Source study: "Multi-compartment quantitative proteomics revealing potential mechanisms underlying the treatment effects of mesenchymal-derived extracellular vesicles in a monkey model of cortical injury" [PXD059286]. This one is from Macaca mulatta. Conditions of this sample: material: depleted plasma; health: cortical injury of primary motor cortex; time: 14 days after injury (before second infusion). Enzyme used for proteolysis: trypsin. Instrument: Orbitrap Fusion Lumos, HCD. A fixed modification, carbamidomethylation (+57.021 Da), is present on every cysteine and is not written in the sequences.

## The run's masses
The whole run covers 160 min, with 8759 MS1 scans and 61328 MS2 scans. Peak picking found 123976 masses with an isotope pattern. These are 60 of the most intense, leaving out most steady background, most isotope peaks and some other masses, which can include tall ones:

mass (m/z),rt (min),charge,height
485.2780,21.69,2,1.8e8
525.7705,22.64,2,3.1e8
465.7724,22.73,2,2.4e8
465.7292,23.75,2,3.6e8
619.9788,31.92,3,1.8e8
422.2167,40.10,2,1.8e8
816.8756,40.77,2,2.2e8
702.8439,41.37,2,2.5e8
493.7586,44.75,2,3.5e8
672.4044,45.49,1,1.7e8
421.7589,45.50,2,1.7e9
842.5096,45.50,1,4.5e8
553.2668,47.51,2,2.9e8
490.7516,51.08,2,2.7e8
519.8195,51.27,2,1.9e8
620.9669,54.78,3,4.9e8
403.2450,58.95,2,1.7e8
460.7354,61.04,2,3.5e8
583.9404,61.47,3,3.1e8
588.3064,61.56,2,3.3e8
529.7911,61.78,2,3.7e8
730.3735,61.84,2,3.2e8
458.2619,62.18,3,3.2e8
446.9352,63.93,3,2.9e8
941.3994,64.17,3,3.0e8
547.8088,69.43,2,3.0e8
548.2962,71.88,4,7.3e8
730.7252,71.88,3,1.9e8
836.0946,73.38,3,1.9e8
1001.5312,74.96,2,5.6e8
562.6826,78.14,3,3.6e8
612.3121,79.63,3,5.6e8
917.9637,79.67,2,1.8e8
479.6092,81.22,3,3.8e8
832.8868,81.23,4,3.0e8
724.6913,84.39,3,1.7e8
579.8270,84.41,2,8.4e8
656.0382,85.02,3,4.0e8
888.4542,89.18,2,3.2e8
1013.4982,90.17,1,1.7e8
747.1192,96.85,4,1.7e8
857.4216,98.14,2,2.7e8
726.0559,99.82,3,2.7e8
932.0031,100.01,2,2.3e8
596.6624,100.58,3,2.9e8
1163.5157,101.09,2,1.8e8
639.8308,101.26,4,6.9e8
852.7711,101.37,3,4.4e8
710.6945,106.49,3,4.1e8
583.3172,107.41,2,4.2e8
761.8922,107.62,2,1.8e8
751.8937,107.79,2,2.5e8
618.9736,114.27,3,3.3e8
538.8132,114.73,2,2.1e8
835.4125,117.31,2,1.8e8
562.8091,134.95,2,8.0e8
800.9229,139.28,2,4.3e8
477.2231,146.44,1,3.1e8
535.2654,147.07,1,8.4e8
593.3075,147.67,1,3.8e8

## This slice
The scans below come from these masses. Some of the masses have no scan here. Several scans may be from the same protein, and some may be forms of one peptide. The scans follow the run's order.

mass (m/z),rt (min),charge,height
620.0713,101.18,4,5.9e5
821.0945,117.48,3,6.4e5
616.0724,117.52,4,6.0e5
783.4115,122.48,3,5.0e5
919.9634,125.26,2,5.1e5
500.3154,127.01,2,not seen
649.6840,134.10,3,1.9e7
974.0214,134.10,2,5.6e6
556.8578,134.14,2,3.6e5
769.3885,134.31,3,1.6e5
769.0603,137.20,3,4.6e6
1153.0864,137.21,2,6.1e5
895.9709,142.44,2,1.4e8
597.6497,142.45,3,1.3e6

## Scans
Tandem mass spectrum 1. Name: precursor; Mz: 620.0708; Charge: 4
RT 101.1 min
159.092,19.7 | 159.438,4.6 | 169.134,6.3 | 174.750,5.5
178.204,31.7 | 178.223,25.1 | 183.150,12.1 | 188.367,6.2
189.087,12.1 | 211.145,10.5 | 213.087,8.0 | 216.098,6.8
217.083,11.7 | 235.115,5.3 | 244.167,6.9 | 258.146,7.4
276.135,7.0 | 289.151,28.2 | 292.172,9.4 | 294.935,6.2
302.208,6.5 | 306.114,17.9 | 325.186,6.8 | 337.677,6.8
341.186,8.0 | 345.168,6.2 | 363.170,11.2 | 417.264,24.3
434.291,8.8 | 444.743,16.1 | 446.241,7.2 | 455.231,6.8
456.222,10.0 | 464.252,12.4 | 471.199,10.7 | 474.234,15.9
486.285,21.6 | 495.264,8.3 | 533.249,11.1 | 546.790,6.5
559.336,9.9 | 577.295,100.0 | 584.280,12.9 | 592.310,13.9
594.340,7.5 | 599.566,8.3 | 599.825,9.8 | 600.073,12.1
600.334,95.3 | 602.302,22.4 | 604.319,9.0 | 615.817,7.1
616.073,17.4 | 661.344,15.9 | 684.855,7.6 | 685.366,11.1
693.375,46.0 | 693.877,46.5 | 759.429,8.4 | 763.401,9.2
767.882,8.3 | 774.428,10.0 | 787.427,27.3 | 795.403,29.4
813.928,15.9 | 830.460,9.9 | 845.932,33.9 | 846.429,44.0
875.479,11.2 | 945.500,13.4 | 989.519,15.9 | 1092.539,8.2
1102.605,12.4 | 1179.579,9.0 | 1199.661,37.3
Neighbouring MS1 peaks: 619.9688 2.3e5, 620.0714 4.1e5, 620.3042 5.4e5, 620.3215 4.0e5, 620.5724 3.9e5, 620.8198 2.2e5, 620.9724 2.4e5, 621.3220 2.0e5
Assigned peaks:
- immonium W, 159.092
- int. PL-CO, 183.150
- int. PL, 211.145
- int. NT, 216.098
- b4²⁺, 289.151
- int. TGM(+15.99), 306.114
- int. PIN, 325.186
- b5²⁺, 337.677
- b3, 417.264
- b7²⁺, 444.743
- b8-H2O²⁺, 464.252
- y8²⁺, 495.264
- y4, 533.249
- b4, 577.295
- y10²⁺, 600.334
- p-NH3⁴⁺, 615.817
- p-NH3⁴⁺+i, 616.073
- y5, 661.344
- y11-NH3²⁺, 684.855
- y11²⁺, 693.375
- y11²⁺+i, 693.877
- y13-CH4SO²⁺, 763.401
- y6, 774.428
- b6, 787.427
- y13²⁺, 795.403
- y14-CH4SO²⁺, 813.928
- y14²⁺, 845.932
- y14²⁺+i, 846.429
- y7, 875.479
- b8, 945.500
- y8, 989.519
- b9, 1092.539
- y9, 1102.605
- y10, 1199.661
Interpretation: RFICPLTGM(+15.99)WPINTLKCTPR (firm)

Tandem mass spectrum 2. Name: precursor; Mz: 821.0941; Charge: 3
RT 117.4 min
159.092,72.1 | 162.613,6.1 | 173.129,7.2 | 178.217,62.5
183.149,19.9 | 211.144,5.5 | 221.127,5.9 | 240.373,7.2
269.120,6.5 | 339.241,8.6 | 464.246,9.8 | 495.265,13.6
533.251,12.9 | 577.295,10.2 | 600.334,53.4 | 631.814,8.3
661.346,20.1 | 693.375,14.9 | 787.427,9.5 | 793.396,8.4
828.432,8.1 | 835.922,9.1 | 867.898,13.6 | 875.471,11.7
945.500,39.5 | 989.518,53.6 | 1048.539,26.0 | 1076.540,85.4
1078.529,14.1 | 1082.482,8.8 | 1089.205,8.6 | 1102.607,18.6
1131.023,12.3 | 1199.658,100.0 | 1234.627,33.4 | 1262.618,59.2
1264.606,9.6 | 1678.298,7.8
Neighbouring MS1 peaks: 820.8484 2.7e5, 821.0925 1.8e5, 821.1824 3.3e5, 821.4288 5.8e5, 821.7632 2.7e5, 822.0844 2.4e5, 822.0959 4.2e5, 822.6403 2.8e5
Against scan 1, the neutral mass is about 15.99 Da lighter. Recurring here: scan 1's y5, y7, y8, y8²⁺, y9, y10, y10²⁺ and y11²⁺. Shifted by that mass: that scan's b9 to 1076.540.
Assigned peaks:
- immonium W, 159.092
- int. PL-CO, 183.149
- int. PL, 211.144
- b8-H2O²⁺, 464.246
- y8²⁺, 495.265
- y4, 533.251
- b4, 577.295
- y10²⁺, 600.334
- b10²⁺, 631.814
- y5, 661.346
- y11²⁺, 693.375
- b6, 787.427
- b14-NH3²⁺, 835.922
- y7, 875.471
- b8, 945.500
- y8, 989.518
- a9, 1048.539
- b9, 1076.540
- y9, 1102.607
- y10, 1199.658
- a10, 1234.627
- b10, 1262.618
Interpretation: RFICPLTGMWPINTLKCTPR (firm)

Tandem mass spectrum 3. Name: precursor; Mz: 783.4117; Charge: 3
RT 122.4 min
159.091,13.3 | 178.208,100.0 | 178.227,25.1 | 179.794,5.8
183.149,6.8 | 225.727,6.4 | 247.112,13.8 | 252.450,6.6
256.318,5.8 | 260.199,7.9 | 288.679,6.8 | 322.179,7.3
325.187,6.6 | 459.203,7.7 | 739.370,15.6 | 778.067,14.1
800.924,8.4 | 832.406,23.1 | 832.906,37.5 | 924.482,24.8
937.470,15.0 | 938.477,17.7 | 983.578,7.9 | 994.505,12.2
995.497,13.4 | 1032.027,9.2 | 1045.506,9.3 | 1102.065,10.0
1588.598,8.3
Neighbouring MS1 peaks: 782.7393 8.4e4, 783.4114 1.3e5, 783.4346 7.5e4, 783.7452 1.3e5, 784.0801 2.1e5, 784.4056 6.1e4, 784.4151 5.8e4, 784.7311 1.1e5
Assigned peaks:
- immonium W, 159.091
- y2, 260.199
- b13²⁺, 739.370
- b14²⁺, 832.406
- b14²⁺+i, 832.906
- b16²⁺, 937.470
- b17²⁺, 994.505
Interpretation: GGMRRFICPLTGMWPINTLK (good)

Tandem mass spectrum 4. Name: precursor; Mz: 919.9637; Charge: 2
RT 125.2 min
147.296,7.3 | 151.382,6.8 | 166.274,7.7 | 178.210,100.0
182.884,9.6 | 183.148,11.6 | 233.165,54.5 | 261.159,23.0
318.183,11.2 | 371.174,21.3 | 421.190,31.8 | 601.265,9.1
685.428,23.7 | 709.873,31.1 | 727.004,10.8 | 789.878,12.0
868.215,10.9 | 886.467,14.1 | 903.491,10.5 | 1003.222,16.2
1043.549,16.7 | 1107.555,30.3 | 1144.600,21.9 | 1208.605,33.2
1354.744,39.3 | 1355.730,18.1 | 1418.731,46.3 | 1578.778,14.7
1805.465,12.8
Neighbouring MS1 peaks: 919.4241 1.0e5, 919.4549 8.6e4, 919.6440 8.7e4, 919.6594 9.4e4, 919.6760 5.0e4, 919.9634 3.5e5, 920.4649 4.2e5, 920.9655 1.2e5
Assigned peaks:
- a2, 233.165
- b2, 261.159
- int. ICP, 371.174
- b3, 421.190
- y6, 685.428
- y12²⁺, 709.873
- y13²⁺, 789.878
- y7-NH3, 886.467
- y7, 903.491
- y9-CH4SO, 1043.549
- y9, 1107.555
- y10-CH4SO, 1144.600
- y10, 1208.605
- y12-CH4SO, 1354.744
- y12, 1418.731
- y13, 1578.778
Interpretation: FICPLTGM(+15.99)W(+31.99)PINTLK (tentative)

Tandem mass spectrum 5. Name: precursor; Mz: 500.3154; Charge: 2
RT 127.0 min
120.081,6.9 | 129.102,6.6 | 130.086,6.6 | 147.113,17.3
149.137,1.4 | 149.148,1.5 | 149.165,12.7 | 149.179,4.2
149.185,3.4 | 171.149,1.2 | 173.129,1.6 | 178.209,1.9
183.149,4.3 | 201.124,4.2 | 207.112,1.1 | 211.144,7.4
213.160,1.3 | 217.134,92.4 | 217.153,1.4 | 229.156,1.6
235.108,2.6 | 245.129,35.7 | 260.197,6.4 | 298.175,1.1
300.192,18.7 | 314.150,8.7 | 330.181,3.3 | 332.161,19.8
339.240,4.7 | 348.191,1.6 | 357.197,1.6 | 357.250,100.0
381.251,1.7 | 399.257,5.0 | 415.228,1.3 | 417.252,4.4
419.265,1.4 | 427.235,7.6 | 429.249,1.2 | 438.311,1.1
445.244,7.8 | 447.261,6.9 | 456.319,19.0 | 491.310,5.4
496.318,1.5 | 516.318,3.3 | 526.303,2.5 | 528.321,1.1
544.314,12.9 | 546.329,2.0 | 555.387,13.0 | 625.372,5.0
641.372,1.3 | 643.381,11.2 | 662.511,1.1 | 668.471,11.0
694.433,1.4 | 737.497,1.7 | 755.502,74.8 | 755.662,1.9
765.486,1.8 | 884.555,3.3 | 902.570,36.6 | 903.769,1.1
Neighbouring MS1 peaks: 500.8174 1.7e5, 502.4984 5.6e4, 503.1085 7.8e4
Assigned peaks:
- immonium F, 120.081
- y1-H2O, 129.102
- y1-NH3, 130.086
- y1, 147.113
- int. SI-CO, 173.129
- int. PL-CO, 183.149
- int. SI, 201.124
- int. FS-CO, 207.112
- int. PL, 211.144
- int. IV, 213.160
- a2, 217.134
- int. FS, 235.108
- b2, 245.129
- y2, 260.197
- int. SIV, 300.192
- b3-H2O, 314.150
- int. FSI-H2O, 330.181
- b3, 332.161
- y3-H2O, 339.240
- int. FSI, 348.191
- y3, 357.250
- int. SIVV, 399.257
- a4, 417.252
- b4-H2O, 427.235
- y4-H2O, 438.311
- b4, 445.244
- int. FSIV, 447.261
- y4, 456.319
- p-H2O²⁺, 491.310
- a5, 516.318
- b5-H2O, 526.303
- b5, 544.314
- y5, 555.387
- b6-H2O, 625.372
- b6, 643.381
- y6, 668.471
- y7-H2O, 737.497
- y7, 755.502
- y8-H2O, 884.555
- y8, 902.570
Interpretation: PFSIVVPLK (firm)

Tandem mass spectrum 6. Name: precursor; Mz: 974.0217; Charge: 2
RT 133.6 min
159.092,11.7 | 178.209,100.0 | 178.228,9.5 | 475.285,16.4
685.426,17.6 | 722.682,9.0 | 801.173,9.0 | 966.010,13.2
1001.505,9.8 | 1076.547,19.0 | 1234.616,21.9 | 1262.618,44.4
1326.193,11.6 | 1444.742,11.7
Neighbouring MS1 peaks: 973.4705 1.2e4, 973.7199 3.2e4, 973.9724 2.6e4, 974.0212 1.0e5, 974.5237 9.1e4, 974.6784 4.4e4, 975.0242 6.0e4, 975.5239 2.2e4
Compared with scan 2, the neutral mass is about 514.23 Da lighter. Shared peaks include that scan's b9 and b10. Shifted by that mass: scan 2's y8 to 475.285 (y4 here), y10 to 685.426 (y6 here).
Assigned peaks:
- immonium W, 159.092
- y4, 475.285
- y6, 685.426
- b9, 1076.547
- a10, 1234.616
- b10, 1262.618
Interpretation: RFICPLTGMWPINTLK (tentative)

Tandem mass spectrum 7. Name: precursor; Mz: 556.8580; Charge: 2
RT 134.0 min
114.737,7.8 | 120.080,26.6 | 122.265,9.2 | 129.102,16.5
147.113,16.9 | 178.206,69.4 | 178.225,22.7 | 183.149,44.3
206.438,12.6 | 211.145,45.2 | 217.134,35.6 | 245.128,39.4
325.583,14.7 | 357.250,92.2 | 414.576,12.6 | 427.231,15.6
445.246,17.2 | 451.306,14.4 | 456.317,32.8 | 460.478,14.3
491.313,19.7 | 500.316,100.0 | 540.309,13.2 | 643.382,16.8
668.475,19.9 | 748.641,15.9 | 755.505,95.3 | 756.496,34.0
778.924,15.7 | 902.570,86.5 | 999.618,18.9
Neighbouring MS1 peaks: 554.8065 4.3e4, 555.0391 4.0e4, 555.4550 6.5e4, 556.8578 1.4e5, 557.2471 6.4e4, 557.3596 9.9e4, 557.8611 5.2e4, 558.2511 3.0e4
Against scan 5, this peptide measures about 113.09 Da heavier. Shared peaks include scan 5's y1, y3, y4, y6, y7 and y8. Moved by the same mass: that scan's b3 to 445.246 (b4 here).
Assigned peaks:
- immonium F, 120.080
- y1-H2O, 129.102
- y1, 147.113
- a2, 183.149
- b2, 211.145
- int. PF-CO, 217.134
- int. PF, 245.128
- y3, 357.250
- b4-H2O, 427.231
- b4, 445.246
- y4, 456.317
- y9-H2O²⁺, 491.313
- y9²⁺, 500.316
- int. PFSIVV, 643.382
- y6, 668.475
- y7, 755.505
- y8, 902.570
- y9, 999.618
Interpretation: LPFSIVVPLK (firm)

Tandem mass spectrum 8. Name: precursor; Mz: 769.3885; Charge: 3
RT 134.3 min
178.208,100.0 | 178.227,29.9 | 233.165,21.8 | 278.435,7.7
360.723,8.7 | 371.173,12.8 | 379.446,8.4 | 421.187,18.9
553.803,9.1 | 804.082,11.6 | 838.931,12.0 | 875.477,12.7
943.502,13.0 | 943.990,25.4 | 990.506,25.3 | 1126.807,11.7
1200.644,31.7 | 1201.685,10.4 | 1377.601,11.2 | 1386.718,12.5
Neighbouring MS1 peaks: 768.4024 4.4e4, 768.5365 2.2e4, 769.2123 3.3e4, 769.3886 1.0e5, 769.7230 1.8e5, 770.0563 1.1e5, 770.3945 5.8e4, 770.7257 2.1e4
Assigned peaks:
- a2, 233.165
- int. ICP, 371.173
- b3, 421.187
- y7, 875.477
- y8, 990.506
- y10, 1200.644
- y11, 1386.718
Interpretation: FICPLTGMWPIN(+0.98)TLKCTPR (good)

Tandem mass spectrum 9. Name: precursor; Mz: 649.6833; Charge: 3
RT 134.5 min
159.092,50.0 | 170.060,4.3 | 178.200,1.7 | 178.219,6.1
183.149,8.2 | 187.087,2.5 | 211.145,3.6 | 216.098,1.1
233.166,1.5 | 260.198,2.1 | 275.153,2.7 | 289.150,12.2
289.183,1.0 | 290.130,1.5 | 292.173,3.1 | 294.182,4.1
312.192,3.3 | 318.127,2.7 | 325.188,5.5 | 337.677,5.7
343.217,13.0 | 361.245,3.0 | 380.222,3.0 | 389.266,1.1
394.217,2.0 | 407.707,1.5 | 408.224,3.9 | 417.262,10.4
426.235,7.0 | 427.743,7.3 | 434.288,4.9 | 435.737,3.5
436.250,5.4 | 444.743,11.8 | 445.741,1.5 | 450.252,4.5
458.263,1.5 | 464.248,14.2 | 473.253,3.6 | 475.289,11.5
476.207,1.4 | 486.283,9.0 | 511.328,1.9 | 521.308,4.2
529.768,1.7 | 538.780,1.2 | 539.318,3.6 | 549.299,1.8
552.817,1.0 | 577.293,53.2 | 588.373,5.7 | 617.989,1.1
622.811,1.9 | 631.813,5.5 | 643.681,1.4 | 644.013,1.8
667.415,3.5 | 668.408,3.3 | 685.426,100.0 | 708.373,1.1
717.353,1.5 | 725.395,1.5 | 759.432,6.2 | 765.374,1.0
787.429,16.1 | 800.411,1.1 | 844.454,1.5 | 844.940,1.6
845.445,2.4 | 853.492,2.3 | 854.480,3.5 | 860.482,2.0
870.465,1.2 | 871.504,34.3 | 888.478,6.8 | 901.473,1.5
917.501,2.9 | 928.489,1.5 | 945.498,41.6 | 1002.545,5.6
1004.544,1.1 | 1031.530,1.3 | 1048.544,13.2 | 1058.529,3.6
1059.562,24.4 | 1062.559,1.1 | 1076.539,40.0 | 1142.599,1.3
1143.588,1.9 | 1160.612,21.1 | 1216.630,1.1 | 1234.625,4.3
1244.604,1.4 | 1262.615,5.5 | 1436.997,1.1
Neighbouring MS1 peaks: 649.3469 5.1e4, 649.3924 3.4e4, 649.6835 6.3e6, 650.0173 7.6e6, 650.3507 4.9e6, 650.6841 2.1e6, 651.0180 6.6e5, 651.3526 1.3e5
Against scan 2, this peptide measures about 514.23 Da lighter. The peaks in common include scan 2's b4, b6, b8, b9, b10 and b10²⁺. Moved by the same mass, divided by the ion's charge: that scan's y7 to 361.245 (y3 here), y8 to 475.289 (y4 here), y9 to 588.373 (y5 here), y10 to 685.426 (y6 here), y10²⁺ to 343.217 (y6²⁺ here).
Assigned peaks:
- immonium W, 159.092
- int. PL-CO, 183.149
- int. PL, 211.145
- int. NT, 216.098
- y2, 260.198
- b4²⁺, 289.150
- int. MW-CO, 290.130
- int. PLT-H2O, 294.182
- int. PLT, 312.192
- int. MW, 318.127
- int. PIN, 325.188
- b5²⁺, 337.677
- y6²⁺, 343.217
- y3, 361.245
- a3, 389.266
- b6²⁺, 394.217
- b3, 417.262
- int. PINT, 426.235
- y7-NH3²⁺, 427.743
- b7-H2O²⁺, 435.737
- b7²⁺, 444.743
- y4-NH3, 458.263
- b8-H2O²⁺, 464.248
- b8²⁺, 473.253
- y4, 475.289
- b9-H2O²⁺, 529.768
- int. PINTL, 539.318
- a4, 549.299
- b4, 577.293
- y5, 588.373
- b10-H2O²⁺, 622.811
- b10²⁺, 631.813
- p-H2O³⁺, 643.681
- p-NH3³⁺, 644.013
- y6-H2O, 667.415
- y6, 685.426
- a6, 759.432
- b6, 787.429
- y7-H2O, 853.492
- y7-NH3, 854.480
- a7, 860.482
- b7-H2O, 870.465
- y7, 871.504
- b7, 888.478
- a8, 917.501
- b8, 945.498
- y8, 1002.545
- a9, 1048.544
- b9-H2O, 1058.529
- y9, 1059.562
- b9, 1076.539
- y10-H2O, 1142.599
- y10-NH3, 1143.588
- y10, 1160.612
- a10, 1234.625
- b10-H2O, 1244.604
- b10, 1262.615
Interpretation: RFICPLTGMWPINTLK (firm)

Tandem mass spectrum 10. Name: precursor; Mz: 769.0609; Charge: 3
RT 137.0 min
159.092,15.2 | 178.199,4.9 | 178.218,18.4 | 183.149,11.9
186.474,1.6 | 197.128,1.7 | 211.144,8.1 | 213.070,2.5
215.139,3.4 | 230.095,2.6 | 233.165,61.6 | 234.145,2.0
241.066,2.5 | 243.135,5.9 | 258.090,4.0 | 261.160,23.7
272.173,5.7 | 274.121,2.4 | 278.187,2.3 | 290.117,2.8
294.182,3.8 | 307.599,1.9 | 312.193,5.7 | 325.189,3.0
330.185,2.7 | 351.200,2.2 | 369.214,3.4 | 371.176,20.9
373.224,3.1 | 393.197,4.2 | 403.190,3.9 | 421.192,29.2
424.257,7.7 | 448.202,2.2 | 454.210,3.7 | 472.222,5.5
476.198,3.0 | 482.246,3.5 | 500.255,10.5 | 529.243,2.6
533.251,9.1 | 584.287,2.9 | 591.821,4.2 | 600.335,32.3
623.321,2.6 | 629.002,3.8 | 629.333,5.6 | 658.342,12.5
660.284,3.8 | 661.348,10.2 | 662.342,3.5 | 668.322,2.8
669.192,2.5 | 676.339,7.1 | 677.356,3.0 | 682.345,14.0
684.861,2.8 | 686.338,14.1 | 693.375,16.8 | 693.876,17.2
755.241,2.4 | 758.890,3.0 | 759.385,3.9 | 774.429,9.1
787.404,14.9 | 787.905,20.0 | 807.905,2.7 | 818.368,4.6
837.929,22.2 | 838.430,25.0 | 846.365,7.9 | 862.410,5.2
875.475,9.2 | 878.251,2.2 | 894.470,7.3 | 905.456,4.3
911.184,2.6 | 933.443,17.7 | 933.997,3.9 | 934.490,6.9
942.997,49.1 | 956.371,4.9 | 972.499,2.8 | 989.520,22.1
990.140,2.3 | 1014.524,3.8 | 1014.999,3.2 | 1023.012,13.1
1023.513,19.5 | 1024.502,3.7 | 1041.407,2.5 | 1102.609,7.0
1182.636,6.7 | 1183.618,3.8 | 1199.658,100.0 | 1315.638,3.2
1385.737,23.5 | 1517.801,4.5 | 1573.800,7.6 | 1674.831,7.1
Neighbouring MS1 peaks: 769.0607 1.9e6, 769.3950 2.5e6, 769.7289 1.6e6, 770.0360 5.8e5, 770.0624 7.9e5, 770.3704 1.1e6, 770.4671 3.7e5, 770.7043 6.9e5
Compared with scan 8, this peptide measures about 0.98 Da lighter. Recurring here: scan 8's b3 and y7. Moved by the same mass: that scan's y8 to 989.520, y10 to 1199.658, y11 to 1385.737.
Assigned peaks:
- immonium W, 159.092
- int. PL-CO, 183.149
- int. LT-H2O, 197.128
- int. PL, 211.144
- int. LT, 215.139
- int. CP-CO, 230.095
- a2, 233.165
- int. CP, 258.090
- b2, 261.160
- y2, 272.173
- int. IC, 274.121
- int. TGM, 290.117
- int. PLT-H2O, 294.182
- int. PLT, 312.193
- int. PIN, 325.189
- int. PLTG, 369.214
- int. ICP, 371.176
- y3, 373.224
- a3, 393.197
- b3, 421.192
- int. CPLT, 472.222
- int. TGMW, 476.198
- int. PLTGM, 500.255
- y4, 533.251
- y10-NH3²⁺, 591.821
- y10²⁺, 600.335
- y16³⁺, 629.002
- y16³⁺+i, 629.333
- y5, 661.348
- y17³⁺, 682.345
- y11-NH3²⁺, 684.861
- int. PLTGMW, 686.338
- y11²⁺, 693.375
- y11²⁺+i, 693.876
- y12²⁺, 758.890
- y12²⁺+i, 759.385
- y6, 774.429
- y13²⁺, 787.404
- y13²⁺+i, 787.905
- y14²⁺, 837.929
- y14²⁺+i, 838.430
- y7, 875.475
- y15²⁺, 894.470
- y16-H2O²⁺, 933.997
- y16-NH3²⁺, 934.490
- y16²⁺, 942.997
- y8-NH3, 972.499
- y8, 989.520
- y17²⁺, 1023.012
- y17²⁺+i, 1023.513
- y9, 1102.609
- y10-NH3, 1182.636
- y10, 1199.658
- y11, 1385.737
- y13, 1573.800
Interpretation: FICPLTGMWPINTLKCTPR (firm)
Apparently also in the isolation window: RLDYQEGAPGVEISCWSVEL [z=3] - b5 676.339, b7 862.410, b8 933.443, b12 1315.638

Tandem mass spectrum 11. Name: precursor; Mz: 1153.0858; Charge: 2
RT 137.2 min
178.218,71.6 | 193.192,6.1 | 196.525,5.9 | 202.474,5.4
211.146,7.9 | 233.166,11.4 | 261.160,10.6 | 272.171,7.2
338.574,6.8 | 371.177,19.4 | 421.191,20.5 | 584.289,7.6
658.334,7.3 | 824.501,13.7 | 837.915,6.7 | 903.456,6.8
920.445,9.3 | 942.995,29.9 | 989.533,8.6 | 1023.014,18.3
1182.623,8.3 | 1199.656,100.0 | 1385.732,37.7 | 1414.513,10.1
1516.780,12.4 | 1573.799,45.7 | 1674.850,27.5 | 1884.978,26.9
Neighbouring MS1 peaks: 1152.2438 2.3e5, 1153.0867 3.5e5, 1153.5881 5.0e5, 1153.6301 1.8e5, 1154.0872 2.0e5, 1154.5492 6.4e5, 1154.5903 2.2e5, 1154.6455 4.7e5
The same neutral mass as scan 10, at another charge and at about the same time. Recurring here: that scan's y2, y8, y10, y11, y13, y14²⁺, y16²⁺ and y17²⁺.
Assigned peaks:
- int. PL, 211.146
- a2, 233.166
- b2, 261.160
- y2, 272.171
- int. ICP, 371.177
- b3, 421.191
- y14²⁺, 837.915
- b8, 920.445
- y16²⁺, 942.995
- y8, 989.533
- y17²⁺, 1023.014
- y10-NH3, 1182.623
- y10, 1199.656
- y11, 1385.732
- y12, 1516.780
- y13, 1573.799
- y14, 1674.850
- y16, 1884.978
Interpretation: FICPLTGMWPINTLKCTPR (firm)

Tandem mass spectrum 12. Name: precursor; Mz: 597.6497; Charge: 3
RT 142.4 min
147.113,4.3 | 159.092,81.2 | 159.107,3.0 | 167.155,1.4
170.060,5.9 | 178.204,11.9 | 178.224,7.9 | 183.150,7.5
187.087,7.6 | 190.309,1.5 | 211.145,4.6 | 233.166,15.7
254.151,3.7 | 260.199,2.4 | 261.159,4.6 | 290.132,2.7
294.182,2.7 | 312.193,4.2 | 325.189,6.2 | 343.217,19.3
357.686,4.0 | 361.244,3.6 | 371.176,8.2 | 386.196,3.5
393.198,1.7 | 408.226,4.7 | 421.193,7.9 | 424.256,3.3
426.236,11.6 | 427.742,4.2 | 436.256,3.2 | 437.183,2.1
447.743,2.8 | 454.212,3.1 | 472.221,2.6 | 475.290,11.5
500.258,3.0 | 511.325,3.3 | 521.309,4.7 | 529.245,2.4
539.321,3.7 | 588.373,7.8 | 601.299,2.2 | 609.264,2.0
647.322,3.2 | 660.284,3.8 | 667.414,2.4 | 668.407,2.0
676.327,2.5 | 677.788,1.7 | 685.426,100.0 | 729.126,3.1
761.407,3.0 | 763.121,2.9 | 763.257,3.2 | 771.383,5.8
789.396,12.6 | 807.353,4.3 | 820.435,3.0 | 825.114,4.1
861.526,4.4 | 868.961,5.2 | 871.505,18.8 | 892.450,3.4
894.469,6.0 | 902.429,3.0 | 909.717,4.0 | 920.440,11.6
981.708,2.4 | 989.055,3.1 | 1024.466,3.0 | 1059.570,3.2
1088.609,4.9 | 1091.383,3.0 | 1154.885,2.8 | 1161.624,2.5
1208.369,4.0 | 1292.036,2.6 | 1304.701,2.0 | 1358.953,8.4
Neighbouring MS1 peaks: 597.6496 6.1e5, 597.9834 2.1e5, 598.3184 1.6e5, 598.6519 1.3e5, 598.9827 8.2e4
Relative to scan 9, the neutral mass is about 156.10 Da lighter. The peaks in common include that scan's y2, y3, y4, y5, y6, y6²⁺, y7 and y9. Shifted by that mass: that scan's b3 to 261.159 (b2 here), b4 to 421.193 (b3 here), b8 to 789.396 (b7 here), b9 to 920.440 (b8 here).
Assigned peaks:
- y1, 147.113
- immonium W, 159.092
- int. PL-CO, 183.150
- int. PL, 211.145
- a2, 233.166
- y2, 260.199
- b2, 261.159
- int. PLT-H2O, 294.182
- int. PLT, 312.193
- int. PIN, 325.189
- y6²⁺, 343.217
- y3, 361.244
- int. ICP, 371.176
- a3, 393.198
- b3, 421.193
- int. PINT, 426.236
- y7-NH3²⁺, 427.742
- y7²⁺, 436.256
- int. CPLT, 472.221
- y4, 475.290
- int. PLTGM, 500.258
- int. PINTL, 539.321
- y5, 588.373
- y6-H2O, 667.414
- y6-NH3, 668.407
- y6, 685.426
- a7, 761.407
- b7-H2O, 771.383
- b7, 789.396
- y7, 871.505
- a8, 892.450
- b8-H2O, 902.429
- b8, 920.440
- y9, 1059.570
Interpretation: FICPLTGMWPINTLK (firm)

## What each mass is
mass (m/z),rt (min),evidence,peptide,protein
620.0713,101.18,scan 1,RFICPLTGM(+15.99)WPINTLKCTPR,Beta-2-glycoprotein 1 (G7NJA8)
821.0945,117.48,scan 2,RFICPLTGMWPINTLKCTPR,Beta-2-glycoprotein 1 (G7NJA8)
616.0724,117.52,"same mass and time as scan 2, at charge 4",RFICPLTGMWPINTLKCTPR,Beta-2-glycoprotein 1 (G7NJA8)
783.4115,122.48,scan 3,GGMRRFICPLTGMWPINTLK,Beta-2-glycoprotein 1 (G7NJA8)
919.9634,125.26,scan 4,FICPLTGM(+15.99)W(+31.99)PINTLK (only a guess),"Beta-2-glycoprotein 1 (G7NJA8), if the peptide is right"
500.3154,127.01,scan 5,PFSIVVPLK,Beta-2-glycoprotein 1 (G7NJA8)
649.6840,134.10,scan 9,RFICPLTGMWPINTLK,Beta-2-glycoprotein 1 (G7NJA8)
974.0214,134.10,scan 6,RFICPLTGMWPINTLK (uncertain),"Beta-2-glycoprotein 1 (G7NJA8), if the peptide is right"
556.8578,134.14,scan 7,LPFSIVVPLK,Beta-2-glycoprotein 1 (G7NJA8)
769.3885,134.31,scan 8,FICPLTGMWPIN(+0.98)TLKCTPR,Beta-2-glycoprotein 1 (G7NJA8)
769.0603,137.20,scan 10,FICPLTGMWPINTLKCTPR,Beta-2-glycoprotein 1 (G7NJA8)
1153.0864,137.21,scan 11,FICPLTGMWPINTLKCTPR,Beta-2-glycoprotein 1 (G7NJA8)
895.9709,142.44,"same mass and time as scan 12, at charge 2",FICPLTGMWPINTLK,Beta-2-glycoprotein 1 (G7NJA8)
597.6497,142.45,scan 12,FICPLTGMWPINTLK,Beta-2-glycoprotein 1 (G7NJA8)

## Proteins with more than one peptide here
- Scans 1, 2, 3, 5, 7, 8, 9, 10, 11 and 12: 7 peptides of Beta-2-glycoprotein 1 (EGK_08894, G7NJA8). These scans cover residues 29-38 and 59-82 of its 345 residues. Scans 4 and 6 may belong here too.